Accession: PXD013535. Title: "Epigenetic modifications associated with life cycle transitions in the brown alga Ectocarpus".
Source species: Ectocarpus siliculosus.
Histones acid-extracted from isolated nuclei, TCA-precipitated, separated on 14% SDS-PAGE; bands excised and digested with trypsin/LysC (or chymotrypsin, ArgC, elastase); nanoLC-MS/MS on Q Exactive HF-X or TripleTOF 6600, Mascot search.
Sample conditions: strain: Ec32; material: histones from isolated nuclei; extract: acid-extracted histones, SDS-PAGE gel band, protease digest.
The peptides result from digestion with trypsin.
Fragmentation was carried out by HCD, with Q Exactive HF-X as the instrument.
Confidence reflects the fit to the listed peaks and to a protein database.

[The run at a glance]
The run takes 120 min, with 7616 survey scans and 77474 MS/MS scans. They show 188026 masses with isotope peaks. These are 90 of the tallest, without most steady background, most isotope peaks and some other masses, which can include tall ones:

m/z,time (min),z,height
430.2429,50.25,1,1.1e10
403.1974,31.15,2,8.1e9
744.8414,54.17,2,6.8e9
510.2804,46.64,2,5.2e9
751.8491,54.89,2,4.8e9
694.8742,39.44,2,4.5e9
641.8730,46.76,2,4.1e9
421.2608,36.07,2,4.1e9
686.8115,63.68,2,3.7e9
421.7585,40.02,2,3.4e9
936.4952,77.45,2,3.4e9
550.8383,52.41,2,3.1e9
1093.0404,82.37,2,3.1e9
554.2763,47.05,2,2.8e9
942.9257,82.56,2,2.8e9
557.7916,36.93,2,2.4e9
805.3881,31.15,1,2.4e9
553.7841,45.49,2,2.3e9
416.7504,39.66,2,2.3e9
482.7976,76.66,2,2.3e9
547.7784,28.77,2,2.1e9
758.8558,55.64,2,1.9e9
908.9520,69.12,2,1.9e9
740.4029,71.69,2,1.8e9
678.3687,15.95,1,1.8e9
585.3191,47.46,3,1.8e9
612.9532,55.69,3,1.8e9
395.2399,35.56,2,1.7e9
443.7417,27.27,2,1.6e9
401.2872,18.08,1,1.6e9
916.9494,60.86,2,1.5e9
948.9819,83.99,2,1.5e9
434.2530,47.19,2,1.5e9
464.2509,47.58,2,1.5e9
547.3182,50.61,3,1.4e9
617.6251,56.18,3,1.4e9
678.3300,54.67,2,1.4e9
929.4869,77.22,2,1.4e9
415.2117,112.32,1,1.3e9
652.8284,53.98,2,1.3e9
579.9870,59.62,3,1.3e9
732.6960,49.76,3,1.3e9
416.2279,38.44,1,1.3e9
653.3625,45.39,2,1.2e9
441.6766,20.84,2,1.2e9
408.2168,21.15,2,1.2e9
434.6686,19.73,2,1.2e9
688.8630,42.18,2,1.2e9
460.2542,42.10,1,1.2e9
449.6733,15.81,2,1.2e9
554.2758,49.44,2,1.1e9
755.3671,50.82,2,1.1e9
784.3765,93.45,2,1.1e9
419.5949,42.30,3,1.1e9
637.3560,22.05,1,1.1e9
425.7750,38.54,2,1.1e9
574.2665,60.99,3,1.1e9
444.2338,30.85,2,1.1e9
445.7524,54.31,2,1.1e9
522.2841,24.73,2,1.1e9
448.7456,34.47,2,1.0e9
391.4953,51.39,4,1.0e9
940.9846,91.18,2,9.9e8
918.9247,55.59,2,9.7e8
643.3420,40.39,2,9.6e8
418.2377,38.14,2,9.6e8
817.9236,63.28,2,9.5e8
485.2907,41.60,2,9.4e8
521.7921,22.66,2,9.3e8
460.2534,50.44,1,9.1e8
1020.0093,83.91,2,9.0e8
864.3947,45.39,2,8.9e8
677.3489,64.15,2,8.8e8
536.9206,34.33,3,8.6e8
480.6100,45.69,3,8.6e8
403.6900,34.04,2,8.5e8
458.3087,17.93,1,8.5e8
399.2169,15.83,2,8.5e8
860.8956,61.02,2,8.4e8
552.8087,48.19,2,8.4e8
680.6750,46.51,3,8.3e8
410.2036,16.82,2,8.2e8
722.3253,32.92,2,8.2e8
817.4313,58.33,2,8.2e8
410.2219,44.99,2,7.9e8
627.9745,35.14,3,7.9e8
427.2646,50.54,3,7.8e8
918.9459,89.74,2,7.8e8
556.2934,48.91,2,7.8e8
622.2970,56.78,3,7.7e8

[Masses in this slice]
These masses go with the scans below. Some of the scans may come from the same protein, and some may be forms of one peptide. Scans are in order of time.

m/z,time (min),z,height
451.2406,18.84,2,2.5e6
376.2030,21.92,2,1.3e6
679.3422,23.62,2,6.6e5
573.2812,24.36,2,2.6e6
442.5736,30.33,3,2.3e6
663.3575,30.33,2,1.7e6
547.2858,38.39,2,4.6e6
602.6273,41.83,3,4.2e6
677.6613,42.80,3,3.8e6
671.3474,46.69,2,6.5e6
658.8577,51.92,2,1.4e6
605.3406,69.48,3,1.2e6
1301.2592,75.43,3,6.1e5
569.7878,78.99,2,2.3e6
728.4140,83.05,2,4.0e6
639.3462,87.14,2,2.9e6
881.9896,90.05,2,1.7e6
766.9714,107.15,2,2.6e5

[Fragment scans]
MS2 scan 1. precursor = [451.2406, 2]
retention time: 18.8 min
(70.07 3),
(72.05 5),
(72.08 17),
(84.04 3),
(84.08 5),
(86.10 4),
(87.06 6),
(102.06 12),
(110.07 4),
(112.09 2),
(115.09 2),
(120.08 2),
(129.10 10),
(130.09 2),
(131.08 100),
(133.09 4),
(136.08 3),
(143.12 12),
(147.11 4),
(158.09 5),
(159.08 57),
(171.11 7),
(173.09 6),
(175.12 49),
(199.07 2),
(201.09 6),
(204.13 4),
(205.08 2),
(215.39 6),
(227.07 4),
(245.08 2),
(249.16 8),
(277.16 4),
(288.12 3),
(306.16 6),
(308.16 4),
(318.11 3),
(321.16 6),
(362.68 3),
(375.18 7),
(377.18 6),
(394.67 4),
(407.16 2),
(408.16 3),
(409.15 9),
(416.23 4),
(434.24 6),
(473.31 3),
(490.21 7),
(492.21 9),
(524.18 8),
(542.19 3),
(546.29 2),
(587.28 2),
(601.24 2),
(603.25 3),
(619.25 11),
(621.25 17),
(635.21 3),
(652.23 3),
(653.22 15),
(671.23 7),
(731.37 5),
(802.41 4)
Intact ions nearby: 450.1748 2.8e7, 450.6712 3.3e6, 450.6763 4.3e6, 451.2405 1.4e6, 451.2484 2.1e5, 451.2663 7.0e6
Call: VAGQNVEGK
Probability: 0.70
Source protein: PDZ domain-containing protein (Esi_0486_0010, D8LNJ5), if the peptide is right
Ions assigned: 72.08 = imm V | 84.04 = imm E-H2O | 84.08 = imm K-NH3 | 87.06 = imm N | 102.06 = imm E | 129.10 = y1-H2O | 130.09 = y1-NH3 | 143.12 = a2 | 147.11 = y1 | 171.11 = b2 | 204.13 = y2 | 546.29 = y5 | 731.37 = y7 | 802.41 = y8

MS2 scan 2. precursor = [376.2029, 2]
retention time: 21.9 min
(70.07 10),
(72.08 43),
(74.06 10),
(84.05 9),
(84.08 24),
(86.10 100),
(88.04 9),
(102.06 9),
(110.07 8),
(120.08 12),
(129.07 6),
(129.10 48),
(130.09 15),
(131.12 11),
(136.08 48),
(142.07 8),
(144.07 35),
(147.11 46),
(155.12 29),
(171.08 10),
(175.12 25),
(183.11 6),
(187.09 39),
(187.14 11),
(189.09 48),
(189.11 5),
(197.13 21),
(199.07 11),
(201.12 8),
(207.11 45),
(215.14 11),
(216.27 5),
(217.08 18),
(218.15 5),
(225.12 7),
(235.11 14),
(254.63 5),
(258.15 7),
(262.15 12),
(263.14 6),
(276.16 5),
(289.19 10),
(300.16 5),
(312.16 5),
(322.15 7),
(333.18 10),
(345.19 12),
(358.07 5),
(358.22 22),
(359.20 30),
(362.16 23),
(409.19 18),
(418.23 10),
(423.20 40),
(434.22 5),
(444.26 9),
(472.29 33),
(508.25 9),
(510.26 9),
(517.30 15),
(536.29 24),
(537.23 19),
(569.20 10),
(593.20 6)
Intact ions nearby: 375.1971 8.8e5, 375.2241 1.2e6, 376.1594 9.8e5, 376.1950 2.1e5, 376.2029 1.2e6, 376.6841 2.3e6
Call: AYVEAAK
Probability: 0.80
Source protein: Alpha-SNAP (SNAPA1, D7G7G0), if the peptide is right
Ions assigned: 72.08 = imm V | 84.05 = imm E-H2O | 84.08 = imm K-NH3 | 102.06 = imm E | 129.10 = y1-H2O | 130.09 = y1-NH3 | 136.08 = imm Y | 147.11 = y1 | 201.12 = y2-NH3 | 207.11 = a2 | 218.15 = y2 | 235.11 = b2 | 289.19 = y3 | 300.16 = int(VEA) | 418.23 = y4 | 517.30 = y5

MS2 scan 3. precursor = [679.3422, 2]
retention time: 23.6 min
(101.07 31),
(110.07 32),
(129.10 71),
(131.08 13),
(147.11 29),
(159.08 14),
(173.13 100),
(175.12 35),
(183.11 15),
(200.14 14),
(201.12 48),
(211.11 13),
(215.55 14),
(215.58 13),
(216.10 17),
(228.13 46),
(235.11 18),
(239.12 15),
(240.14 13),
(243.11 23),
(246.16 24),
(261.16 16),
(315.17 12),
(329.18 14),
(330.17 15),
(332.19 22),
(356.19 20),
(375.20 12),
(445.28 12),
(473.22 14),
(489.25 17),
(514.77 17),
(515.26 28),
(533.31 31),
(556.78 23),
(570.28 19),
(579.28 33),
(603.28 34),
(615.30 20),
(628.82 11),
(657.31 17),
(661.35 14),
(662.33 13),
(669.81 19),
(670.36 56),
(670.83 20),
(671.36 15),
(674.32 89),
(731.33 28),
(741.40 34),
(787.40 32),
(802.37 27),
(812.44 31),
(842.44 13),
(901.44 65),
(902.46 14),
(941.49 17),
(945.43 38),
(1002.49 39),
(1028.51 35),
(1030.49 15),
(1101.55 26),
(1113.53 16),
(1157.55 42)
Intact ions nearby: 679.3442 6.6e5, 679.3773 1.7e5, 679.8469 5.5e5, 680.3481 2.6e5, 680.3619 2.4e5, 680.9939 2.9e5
Call: no confident match
A peptide near this m/z would explain some peaks: TVESEAAHGTVTR (2+), giving 175.12 = y1 | 201.12 = b2 | 670.36 = y6 | 741.40 = y7 | 812.44 = y8 | 941.49 = y9 | 1028.51 = y10 | 1157.55 = y11

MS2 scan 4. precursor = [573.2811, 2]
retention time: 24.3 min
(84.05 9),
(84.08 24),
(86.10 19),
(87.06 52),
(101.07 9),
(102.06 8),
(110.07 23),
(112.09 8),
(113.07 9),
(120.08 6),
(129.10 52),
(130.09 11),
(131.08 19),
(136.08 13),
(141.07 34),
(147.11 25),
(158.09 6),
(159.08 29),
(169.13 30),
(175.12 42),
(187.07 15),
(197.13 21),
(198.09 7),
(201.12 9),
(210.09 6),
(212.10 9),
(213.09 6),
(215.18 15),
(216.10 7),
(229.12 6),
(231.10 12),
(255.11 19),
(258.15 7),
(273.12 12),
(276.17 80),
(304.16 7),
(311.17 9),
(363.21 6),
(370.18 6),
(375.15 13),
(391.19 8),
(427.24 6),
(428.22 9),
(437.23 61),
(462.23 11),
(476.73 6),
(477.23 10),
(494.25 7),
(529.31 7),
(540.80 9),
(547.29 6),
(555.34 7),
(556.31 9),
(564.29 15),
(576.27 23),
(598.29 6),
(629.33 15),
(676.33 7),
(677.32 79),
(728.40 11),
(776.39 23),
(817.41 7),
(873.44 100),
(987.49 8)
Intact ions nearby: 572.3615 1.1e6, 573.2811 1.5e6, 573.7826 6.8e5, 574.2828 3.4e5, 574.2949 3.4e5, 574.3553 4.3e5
Call: GTNPVTNADTR
Probability: 0.99
Source protein: Thylakoid lumenal protein (Esi_0130_0035, D7FJ97)
Ions assigned: 87.06 = imm N | 112.09 = imm R-NH3 | 131.08 = a2 | 141.07 = b2-H2O | 158.09 = y1-NH3 | 159.08 = b2 | 169.13 = int(PV-CO) | 175.12 = y1 | 187.07 = int(AD) | 197.13 = int(PV) | 198.09 = int(TN-H2O) | 201.12 = int(VT) | 212.10 = int(NP) | 216.10 = int(TN) | 255.11 = b3-H2O | 273.12 = b3 | 276.17 = y2 | 311.17 = int(NPV) | 370.18 = b4 | 391.19 = y3 | 428.22 = y8-H2O²⁺ | 437.23 = y8²⁺ | 462.23 = y4 | 494.25 = y9²⁺ | 576.27 = y5 | 598.29 = int(PVTNAD) | 677.32 = y6 | 776.39 = y7 | 873.44 = y8 | 987.49 = y9

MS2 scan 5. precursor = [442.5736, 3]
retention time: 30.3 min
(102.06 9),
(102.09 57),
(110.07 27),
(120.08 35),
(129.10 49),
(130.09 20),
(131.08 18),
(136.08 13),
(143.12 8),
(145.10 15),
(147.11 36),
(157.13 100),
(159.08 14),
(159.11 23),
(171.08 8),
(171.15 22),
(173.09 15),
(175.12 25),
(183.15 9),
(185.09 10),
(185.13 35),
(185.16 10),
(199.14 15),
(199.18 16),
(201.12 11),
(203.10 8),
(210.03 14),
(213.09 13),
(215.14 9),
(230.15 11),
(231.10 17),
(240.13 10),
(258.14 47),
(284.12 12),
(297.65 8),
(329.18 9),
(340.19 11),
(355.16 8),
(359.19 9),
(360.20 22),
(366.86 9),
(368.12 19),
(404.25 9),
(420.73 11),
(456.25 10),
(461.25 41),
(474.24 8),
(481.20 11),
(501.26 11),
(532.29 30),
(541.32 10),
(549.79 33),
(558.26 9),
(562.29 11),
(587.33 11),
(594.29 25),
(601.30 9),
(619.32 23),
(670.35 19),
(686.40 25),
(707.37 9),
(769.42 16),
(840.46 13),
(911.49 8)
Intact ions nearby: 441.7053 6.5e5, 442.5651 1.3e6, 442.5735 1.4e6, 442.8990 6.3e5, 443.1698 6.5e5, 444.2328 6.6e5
Call: ALETAAVEHSAVK
Probability: 0.99
Source protein: PDZ domain-containing protein (Esi_0486_0010, D8LNJ5)
Ions assigned: 102.06 = imm E | 110.07 = imm H | 129.10 = y1-H2O | 130.09 = y1-NH3 | 147.11 = y1 | 157.13 = a2 | 159.11 = y3²⁺ | 185.13 = b2 | 240.13 = int(SAV-H2O) | 258.14 = int(SAV) | 404.25 = y4 | 420.73 = y8²⁺ | 456.25 = y9²⁺ | 562.29 = y11-H2O²⁺ | 670.35 = y6 | 769.42 = y7 | 840.46 = y8 | 911.49 = y9

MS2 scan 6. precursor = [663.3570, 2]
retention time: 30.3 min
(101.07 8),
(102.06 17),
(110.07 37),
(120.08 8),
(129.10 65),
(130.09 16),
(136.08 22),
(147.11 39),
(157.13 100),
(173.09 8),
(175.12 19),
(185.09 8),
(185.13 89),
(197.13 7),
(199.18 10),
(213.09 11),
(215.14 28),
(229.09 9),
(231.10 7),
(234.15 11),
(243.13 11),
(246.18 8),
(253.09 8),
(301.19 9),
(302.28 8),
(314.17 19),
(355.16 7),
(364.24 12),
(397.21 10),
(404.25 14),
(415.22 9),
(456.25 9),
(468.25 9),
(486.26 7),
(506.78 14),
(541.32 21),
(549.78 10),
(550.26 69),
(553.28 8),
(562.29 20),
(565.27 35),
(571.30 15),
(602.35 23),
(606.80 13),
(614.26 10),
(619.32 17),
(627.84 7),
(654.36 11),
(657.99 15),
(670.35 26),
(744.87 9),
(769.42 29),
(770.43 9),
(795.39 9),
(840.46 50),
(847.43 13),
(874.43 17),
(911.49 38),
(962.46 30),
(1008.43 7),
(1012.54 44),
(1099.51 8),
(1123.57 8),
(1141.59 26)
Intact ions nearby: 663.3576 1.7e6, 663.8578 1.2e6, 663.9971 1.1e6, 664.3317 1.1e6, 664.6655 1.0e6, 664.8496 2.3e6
The same neutral mass as scan 5, at another charge and at about the same time. Recurring here: that scan's b2, y1, y4, y6, y7, y8, y9 and y9²⁺.
Call: ALETAAVEHSAVK
Probability: 0.99
Source protein: PDZ domain-containing protein (Esi_0486_0010, D8LNJ5)
Ions assigned: 102.06 = imm E | 110.07 = imm H | 129.10 = y1-H2O | 130.09 = y1-NH3 | 147.11 = y1 | 157.13 = a2 | 173.09 = int(TA) | 185.13 = b2 | 213.09 = int(ET-H2O) | 215.14 = int(LE-CO) | 231.10 = int(ET) | 243.13 = int(LE) | 246.18 = y2 | 314.17 = b3 | 397.21 = b4-H2O | 404.25 = y4 | 415.22 = b4 | 456.25 = y9²⁺ | 468.25 = b5-H2O | 486.26 = b5 | 506.78 = y10²⁺ | 562.29 = y11-H2O²⁺ | 571.30 = y11²⁺ | 627.84 = y12²⁺ | 654.36 = precursor-H2O²⁺ | 670.35 = y6 | 769.42 = y7 | 840.46 = y8 | 911.49 = y9 | 1012.54 = y10 | 1123.57 = y11-H2O | 1141.59 = y11

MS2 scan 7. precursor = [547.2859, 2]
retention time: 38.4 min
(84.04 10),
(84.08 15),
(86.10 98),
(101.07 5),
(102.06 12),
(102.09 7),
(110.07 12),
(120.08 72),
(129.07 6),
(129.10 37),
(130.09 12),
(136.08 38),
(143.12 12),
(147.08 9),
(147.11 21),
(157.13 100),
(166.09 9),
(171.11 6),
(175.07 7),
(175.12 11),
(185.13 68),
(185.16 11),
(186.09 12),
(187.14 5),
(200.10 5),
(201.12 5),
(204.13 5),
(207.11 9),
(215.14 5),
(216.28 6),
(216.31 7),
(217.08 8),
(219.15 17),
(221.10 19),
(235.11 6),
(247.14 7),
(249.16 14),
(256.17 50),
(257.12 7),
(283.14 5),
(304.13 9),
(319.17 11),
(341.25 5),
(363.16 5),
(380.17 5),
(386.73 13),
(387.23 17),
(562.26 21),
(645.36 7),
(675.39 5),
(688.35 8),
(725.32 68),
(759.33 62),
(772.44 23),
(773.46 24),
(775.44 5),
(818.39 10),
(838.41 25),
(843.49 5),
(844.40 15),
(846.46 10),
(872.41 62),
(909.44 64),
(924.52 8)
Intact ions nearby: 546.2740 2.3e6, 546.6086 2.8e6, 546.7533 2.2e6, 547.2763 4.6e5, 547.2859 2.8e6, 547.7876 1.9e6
Call: AIAIYNESGR
Probability: 0.99
Source protein: Alpha-SNAP (SNAPA1, D7G7G0)
Ions assigned: 84.04 = imm E-H2O | 86.10 = imm L/I | 102.06 = imm E | 136.08 = imm Y | 157.13 = a2 | 175.12 = y1 | 185.13 = b2 | 217.08 = int(ES) | 256.17 = b3 | 319.17 = y3 | 363.16 = y6²⁺ | 562.26 = y5 | 725.32 = y6 | 838.41 = y7 | 909.44 = y8

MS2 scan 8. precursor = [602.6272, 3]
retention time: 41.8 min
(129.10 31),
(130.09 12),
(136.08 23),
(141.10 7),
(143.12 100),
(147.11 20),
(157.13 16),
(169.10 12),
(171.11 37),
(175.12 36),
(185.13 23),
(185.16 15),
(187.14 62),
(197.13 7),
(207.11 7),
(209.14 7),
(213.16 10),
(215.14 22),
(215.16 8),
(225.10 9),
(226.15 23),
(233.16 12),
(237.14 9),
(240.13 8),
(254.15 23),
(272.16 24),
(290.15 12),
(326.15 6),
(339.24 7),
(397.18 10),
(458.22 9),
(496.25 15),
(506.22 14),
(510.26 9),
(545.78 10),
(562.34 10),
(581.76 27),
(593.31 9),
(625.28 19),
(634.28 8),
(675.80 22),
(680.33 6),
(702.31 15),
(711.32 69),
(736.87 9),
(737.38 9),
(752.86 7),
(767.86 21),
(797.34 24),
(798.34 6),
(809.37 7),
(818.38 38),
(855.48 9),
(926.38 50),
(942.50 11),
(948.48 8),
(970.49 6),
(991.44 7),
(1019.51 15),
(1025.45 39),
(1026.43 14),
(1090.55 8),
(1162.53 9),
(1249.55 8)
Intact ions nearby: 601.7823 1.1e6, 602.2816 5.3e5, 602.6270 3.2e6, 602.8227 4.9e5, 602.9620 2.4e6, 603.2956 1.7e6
Call: unknown

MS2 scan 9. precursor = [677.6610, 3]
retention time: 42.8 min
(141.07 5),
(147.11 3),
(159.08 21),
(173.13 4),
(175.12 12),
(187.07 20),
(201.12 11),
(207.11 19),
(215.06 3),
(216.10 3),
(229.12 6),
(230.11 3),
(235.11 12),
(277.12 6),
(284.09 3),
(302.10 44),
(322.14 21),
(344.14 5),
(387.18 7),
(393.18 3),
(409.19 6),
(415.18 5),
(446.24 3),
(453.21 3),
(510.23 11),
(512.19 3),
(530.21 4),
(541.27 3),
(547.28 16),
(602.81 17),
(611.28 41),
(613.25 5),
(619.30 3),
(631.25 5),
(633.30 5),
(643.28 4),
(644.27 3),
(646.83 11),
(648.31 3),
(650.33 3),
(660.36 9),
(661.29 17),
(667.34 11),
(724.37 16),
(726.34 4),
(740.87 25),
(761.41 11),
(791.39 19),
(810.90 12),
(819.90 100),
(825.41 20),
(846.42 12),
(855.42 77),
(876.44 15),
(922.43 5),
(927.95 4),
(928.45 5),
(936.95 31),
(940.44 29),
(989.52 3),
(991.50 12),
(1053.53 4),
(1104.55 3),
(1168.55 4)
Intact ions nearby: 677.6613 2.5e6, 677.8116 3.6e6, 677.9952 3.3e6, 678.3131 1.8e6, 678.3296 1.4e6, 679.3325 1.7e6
Call: SAYAGTFEGRPSSFQQAAR
Probability: 0.99
Source protein: PDZ domain-containing protein (Esi_0486_0010, D8LNJ5)
Ions assigned: 141.07 = b2-H2O | 159.08 = b2 | 175.12 = y1 | 207.11 = int(AY-CO) | 230.11 = int(AGT) | 235.11 = int(AY) | 277.12 = int(FE) | 322.14 = b3 | 393.18 = b4 | 602.81 = y11²⁺ | 667.34 = y12²⁺ | 740.87 = y13²⁺ | 791.39 = y14²⁺ | 810.90 = y15-H2O²⁺ | 819.90 = y15²⁺ | 846.42 = y16-H2O²⁺ | 855.42 = y16²⁺ | 927.95 = y17-H2O²⁺ | 928.45 = y17-NH3²⁺ | 936.95 = y17²⁺ | 991.50 = y9
Another precursor seems to contribute: GEDLDTITTSM[+15.9949]R (2+), giving 187.07 = b2 | 302.10 = b3 | 409.19 = y3 | 415.18 = b4 | 510.23 = y4 | 530.21 = b5 | 611.28 = y5 | 631.25 = b6 | 724.37 = y6 | 825.41 = y7 | 940.44 = y8 | 1053.53 = y9 | 1168.55 = y10

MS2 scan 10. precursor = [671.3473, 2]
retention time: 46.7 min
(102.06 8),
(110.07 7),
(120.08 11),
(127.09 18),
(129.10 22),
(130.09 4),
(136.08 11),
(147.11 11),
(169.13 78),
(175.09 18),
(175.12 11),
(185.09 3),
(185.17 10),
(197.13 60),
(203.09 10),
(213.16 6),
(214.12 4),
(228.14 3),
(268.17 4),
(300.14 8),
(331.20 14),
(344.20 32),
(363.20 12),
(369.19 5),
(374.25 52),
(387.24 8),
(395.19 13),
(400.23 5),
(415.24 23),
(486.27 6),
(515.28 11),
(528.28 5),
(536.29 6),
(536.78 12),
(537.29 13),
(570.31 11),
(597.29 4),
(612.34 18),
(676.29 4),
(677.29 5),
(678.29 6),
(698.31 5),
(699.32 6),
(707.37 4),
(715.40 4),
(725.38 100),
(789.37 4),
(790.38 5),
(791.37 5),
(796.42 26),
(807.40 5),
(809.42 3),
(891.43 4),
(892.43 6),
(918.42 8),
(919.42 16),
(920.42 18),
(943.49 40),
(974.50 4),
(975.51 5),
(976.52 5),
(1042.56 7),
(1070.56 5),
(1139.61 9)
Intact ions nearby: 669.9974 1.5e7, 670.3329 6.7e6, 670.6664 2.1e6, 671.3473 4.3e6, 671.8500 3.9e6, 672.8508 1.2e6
Call: no peptide assigned

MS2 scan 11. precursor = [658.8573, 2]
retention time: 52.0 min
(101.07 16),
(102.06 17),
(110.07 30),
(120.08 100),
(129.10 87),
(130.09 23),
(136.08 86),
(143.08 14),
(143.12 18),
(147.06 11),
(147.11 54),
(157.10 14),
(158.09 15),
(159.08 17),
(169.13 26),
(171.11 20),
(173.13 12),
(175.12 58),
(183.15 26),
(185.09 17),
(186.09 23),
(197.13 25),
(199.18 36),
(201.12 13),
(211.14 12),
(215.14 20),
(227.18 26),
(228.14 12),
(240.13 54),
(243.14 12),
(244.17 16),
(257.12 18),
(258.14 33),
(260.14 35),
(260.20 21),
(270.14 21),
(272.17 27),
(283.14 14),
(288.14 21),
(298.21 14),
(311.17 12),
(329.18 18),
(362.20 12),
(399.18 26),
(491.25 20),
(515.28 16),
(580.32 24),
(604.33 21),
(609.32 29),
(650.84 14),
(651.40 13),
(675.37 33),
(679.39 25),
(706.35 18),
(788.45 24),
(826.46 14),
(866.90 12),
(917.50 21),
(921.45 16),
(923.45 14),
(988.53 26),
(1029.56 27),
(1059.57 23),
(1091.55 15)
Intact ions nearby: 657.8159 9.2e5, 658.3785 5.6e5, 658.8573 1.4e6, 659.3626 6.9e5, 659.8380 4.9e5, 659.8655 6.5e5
Call: ASVAAELALEQSK
Probability: 0.99
Source protein: PDZ domain-containing protein (Esi_0486_0010, D8LNJ5)
Ions assigned: 101.07 = imm Q | 102.06 = imm E | 129.10 = y1-H2O | 130.09 = y1-NH3 | 147.11 = y1 | 159.08 = b2 | 240.13 = b3-H2O | 258.14 = b3 | 298.21 = int(LAL) | 311.17 = b4-H2O | 329.18 = b4 | 362.20 = y3 | 491.25 = y4 | 604.33 = y5 | 675.37 = y6 | 788.45 = y7 | 917.50 = y8 | 988.53 = y9 | 1059.57 = y10

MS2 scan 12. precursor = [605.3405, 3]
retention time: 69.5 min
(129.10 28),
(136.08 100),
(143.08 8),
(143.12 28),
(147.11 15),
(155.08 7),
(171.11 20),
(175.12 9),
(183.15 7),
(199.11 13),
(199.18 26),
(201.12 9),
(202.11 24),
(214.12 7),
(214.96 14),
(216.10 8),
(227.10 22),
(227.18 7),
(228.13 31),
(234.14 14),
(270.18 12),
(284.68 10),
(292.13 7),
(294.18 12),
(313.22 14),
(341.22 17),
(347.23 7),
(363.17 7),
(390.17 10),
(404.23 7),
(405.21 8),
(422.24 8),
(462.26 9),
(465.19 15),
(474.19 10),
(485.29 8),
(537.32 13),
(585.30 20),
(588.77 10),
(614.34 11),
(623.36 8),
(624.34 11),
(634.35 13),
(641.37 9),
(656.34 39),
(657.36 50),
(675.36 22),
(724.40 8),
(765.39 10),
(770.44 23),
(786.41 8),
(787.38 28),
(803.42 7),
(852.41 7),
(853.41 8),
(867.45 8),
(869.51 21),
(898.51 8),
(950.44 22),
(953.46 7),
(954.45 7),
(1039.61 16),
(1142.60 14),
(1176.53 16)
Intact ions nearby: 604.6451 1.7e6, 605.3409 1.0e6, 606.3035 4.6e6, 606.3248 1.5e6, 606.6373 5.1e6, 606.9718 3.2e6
Call: YGPLKLPELQNVDLSK
Probability: 0.99
Source protein: Mitochondrial import inner membrane translocase subunit TIM23 homolog (TIM23, D7G276)
Ions assigned: 129.10 = y1-H2O | 136.08 = imm Y | 147.11 = y1 | 234.14 = y2 | 347.23 = y3 | 462.26 = y4 | 657.36 = y6-H2O | 675.36 = y6 | 786.41 = y7-NH3 | 898.51 = b8 | 1142.60 = y10
Another precursor seems to contribute: LINTGAAPEYMAYQFK (3+), giving 227.18 = b2 | 294.18 = y2 | 341.22 = b3 | 422.24 = y3 | 585.30 = y4 | 656.34 = y5 | 787.38 = y6 | 950.44 = y7 | 1176.53 = y9

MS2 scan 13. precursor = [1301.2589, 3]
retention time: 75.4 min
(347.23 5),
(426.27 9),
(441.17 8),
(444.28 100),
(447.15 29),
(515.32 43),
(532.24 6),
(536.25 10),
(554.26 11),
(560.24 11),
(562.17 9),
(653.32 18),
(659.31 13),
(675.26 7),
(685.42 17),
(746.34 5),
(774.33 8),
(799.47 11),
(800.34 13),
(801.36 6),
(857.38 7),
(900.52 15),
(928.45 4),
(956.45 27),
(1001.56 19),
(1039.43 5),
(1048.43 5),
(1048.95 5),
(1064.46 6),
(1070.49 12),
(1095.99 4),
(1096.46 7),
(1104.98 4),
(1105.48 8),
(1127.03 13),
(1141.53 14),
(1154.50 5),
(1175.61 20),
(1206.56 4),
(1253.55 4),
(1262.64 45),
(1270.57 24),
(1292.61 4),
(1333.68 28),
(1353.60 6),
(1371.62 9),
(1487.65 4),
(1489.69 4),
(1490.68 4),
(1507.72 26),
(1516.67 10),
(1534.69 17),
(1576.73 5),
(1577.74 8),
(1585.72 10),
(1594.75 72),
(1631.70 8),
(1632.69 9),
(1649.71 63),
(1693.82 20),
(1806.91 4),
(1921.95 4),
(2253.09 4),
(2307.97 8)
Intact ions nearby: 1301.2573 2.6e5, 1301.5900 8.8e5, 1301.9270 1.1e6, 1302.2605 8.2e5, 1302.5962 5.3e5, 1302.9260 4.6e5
Call: not identified

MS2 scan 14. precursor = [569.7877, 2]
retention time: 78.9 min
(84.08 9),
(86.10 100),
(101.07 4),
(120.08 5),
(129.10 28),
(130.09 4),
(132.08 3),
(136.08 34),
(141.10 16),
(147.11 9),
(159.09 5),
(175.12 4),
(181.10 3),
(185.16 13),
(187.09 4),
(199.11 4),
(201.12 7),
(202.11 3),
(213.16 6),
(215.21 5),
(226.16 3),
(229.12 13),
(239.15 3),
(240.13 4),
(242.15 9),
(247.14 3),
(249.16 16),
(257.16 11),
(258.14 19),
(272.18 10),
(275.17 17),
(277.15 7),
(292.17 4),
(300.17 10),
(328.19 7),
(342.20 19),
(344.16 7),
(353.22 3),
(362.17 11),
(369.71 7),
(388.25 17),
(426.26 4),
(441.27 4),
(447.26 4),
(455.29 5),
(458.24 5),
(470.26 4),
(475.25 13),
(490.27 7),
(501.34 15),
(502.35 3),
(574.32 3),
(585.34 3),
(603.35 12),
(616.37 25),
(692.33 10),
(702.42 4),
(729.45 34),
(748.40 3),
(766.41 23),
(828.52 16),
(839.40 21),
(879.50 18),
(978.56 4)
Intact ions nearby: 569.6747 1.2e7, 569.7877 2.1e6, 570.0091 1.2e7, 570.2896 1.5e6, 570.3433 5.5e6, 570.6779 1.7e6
Call: LWFSFPGER
Probability: 0.95
Source protein: PDZ domain-containing protein (Esi_0486_0010, D8LNJ5)
Ions assigned: 86.10 = imm L/I | 120.08 = imm F | 159.09 = imm W | 175.12 = y1 | 272.18 = a2 | 300.17 = b2 | 344.16 = y3-NH3 | 458.24 = y4 | 692.33 = y6 | 839.40 = y7
Another precursor seems to contribute: LYKPTYLVLDILQK (3+), giving 147.11 = y1 | 275.17 = y2 | 277.15 = b2 | 388.25 = y3 | 501.34 = y4 | 603.35 = b5 | 616.37 = y5 | 729.45 = y6 | 766.41 = b6 | 828.52 = y7 | 879.50 = b7 | 978.56 = b8

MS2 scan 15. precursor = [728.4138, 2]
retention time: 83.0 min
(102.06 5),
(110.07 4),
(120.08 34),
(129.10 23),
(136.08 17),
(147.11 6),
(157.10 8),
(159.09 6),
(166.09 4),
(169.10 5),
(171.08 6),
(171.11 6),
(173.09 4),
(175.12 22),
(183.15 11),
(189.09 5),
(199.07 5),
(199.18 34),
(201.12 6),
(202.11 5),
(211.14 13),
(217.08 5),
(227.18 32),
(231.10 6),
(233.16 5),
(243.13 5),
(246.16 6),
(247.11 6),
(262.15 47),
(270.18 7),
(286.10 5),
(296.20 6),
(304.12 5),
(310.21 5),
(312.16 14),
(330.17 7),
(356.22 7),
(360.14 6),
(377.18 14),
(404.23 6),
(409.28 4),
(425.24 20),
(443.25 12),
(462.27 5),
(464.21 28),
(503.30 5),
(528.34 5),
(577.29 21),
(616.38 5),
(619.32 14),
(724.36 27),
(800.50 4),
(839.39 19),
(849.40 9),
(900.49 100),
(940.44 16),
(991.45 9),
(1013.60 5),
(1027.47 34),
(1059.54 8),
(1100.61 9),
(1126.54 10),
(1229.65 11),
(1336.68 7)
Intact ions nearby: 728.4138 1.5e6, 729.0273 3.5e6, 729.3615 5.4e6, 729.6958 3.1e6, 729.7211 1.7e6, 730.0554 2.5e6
Call: LIESLPALPFEAR
Probability: 0.99
Source protein: Mo25-like protein (Esi_0022_0178, D8LIL2)
Ions assigned: 102.06 = imm E | 120.08 = imm F | 175.12 = y1 | 199.18 = a2 | 227.18 = b2 | 246.16 = y2 | 312.16 = int(IES-H2O) | 330.17 = int(IES) | 356.22 = b3 | 425.24 = b4-H2O | 443.25 = b4 | 619.32 = y5 | 900.49 = y8 | 1100.61 = y10 | 1229.65 = y11
Another precursor seems to contribute: GVIGYTEEPLVSTDFISDSR (3+), giving 157.10 = b2 | 262.15 = y2 | 270.18 = b3 | 377.18 = y3 | 464.21 = y4 | 577.29 = y5 | 724.36 = y6 | 839.39 = y7 | 849.40 = b8 | 940.44 = y8 | 1027.47 = y9 | 1059.54 = b10 | 1126.54 = y10 | 1336.68 = y12

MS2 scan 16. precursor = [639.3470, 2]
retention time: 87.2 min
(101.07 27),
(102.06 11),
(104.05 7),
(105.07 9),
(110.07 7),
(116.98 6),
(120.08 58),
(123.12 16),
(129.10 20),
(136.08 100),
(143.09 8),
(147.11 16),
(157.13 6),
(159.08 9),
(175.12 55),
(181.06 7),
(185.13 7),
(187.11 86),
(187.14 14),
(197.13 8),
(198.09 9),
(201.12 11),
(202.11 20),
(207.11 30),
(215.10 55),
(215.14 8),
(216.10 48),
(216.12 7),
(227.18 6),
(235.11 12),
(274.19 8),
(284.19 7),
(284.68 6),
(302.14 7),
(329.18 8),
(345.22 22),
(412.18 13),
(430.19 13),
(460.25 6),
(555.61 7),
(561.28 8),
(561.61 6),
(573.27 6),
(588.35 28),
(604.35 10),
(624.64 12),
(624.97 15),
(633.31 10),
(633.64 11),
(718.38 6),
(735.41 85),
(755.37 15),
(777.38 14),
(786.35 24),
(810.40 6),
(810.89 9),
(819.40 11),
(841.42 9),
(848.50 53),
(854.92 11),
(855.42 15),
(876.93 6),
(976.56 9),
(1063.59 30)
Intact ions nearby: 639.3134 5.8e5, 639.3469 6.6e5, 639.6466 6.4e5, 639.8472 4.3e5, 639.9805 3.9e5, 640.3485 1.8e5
Call: DVSQIFSNLVR
Probability: 0.99
Source protein: Mo25-like protein (Esi_0022_0178, D8LIL2)
Ions assigned: 101.07 = imm Q | 120.08 = imm F | 175.12 = y1 | 187.11 = a2 | 198.09 = int(SQ-H2O) | 207.11 = int(FS-CO) | 215.10 = b2 | 216.10 = int(SQ) | 235.11 = int(FS) | 274.19 = y2 | 302.14 = b3 | 329.18 = int(SQI) | 412.18 = b4-H2O | 430.19 = b4 | 588.35 = y5 | 718.38 = y6-NH3 | 735.41 = y6 | 777.38 = b7 | 848.50 = y7 | 976.56 = y8 | 1063.59 = y9

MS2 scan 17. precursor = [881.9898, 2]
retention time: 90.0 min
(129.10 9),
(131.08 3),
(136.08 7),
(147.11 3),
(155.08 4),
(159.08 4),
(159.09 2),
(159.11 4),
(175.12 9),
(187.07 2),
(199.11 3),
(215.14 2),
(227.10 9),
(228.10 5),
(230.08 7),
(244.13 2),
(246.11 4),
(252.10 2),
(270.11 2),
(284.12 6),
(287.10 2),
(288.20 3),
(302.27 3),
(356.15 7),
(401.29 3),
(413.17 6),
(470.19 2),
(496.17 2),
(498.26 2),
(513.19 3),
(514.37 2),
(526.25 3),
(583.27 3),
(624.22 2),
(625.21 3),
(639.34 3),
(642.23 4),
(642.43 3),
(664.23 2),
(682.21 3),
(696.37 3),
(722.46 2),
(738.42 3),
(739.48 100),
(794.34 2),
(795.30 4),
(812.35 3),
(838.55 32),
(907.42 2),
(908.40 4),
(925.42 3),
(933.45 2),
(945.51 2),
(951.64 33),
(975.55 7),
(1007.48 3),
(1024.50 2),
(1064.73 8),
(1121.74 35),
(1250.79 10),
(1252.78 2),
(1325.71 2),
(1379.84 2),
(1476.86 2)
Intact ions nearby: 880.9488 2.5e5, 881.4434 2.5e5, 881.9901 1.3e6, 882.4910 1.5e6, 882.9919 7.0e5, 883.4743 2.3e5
Call: NDGPEEGLLVPGALILR
Probability: 0.99
Source protein: PDZ domain-containing protein (Esi_0486_0010, D8LNJ5)
Ions assigned: 155.08 = int(GP) | 159.08 = int(EG-CO) | 175.12 = y1 | 187.07 = int(EG) | 199.11 = int(PE-CO) | 227.10 = int(PE) | 230.08 = b2 | 270.11 = int(DGP) | 284.12 = int(GPE) | 287.10 = b3 | 288.20 = y2 | 356.15 = int(PEE) | 401.29 = y3 | 413.17 = int(GPEE) | 496.17 = b5-NH3 | 513.19 = b5 | 514.37 = y4 | 526.25 = int(PEEGL) | 624.22 = b6-H2O | 625.21 = b6-NH3 | 639.34 = int(PEEGLL) | 642.23 = b6 | 642.43 = y6 | 722.46 = y7-NH3 | 739.48 = y7 | 812.35 = b8 | 838.55 = y8 | 907.42 = b9-H2O | 908.40 = b9-NH3 | 925.42 = b9 | 951.64 = y9 | 1024.50 = b10 | 1064.73 = y10 | 1121.74 = y11 | 1250.79 = y12 | 1379.84 = y13

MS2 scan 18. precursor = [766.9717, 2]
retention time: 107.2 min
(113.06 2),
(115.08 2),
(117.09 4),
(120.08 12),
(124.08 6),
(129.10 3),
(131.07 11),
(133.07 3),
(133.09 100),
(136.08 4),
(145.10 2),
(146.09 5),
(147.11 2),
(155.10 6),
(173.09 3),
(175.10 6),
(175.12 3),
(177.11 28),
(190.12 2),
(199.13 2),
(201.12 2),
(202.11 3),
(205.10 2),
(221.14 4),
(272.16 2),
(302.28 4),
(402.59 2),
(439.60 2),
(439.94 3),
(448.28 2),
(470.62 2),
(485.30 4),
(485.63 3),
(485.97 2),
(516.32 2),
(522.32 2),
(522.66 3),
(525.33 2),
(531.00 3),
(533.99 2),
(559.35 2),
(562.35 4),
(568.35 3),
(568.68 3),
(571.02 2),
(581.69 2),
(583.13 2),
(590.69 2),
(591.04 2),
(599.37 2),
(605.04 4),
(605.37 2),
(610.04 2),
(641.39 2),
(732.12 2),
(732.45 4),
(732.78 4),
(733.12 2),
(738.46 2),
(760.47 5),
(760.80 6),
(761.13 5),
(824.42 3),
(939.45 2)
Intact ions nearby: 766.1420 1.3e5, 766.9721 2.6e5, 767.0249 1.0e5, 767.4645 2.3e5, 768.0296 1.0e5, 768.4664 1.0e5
Call: unassigned

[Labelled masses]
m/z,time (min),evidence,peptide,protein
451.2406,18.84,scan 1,VAGQNVEGK (uncertain),"PDZ domain-containing protein (D8LNJ5), if the peptide is right"
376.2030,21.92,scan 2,AYVEAAK (uncertain),"SNAPA1, if the peptide is right"
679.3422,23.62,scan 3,not assigned,-
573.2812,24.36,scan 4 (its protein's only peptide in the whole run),GTNPVTNADTR,Thylakoid lumenal protein (D7FJ97) (rests on one peptide)
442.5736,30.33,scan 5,ALETAAVEHSAVK,PDZ domain-containing protein (D8LNJ5)
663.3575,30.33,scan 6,ALETAAVEHSAVK,PDZ domain-containing protein (D8LNJ5)
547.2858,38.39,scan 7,AIAIYNESGR,SNAPA1
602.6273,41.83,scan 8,not assigned,-
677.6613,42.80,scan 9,SAYAGTFEGRPSSFQQAAR,PDZ domain-containing protein (D8LNJ5)
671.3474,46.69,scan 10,not assigned,-
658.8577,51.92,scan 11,ASVAAELALEQSK,PDZ domain-containing protein (D8LNJ5)
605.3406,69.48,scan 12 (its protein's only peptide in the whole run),YGPLKLPELQNVDLSK,TIM23 (rests on one peptide)
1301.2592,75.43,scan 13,not assigned,-
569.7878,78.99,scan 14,LWFSFPGER,PDZ domain-containing protein (D8LNJ5)
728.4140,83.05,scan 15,LIESLPALPFEAR,Mo25-like protein (D8LIL2)
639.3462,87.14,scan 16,DVSQIFSNLVR,Mo25-like protein (D8LIL2)
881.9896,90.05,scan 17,NDGPEEGLLVPGALILR,PDZ domain-containing protein (D8LNJ5)
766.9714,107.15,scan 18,not assigned,-

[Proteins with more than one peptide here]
- Scans 5, 6, 9, 11, 14 and 17: 5 peptides of PDZ domain-containing protein (Esi_0486_0010, D8LNJ5). These scans cover residues 410-426, 443-455, 467-479 and 548-575 of its 677 residues. Scan 1 may belong here too.
- Scans 15 and 16: 2 peptides of Mo25-like protein (Esi_0022_0178, D8LIL2). These scans cover residues 73-85 and 87-97 of its 216 residues.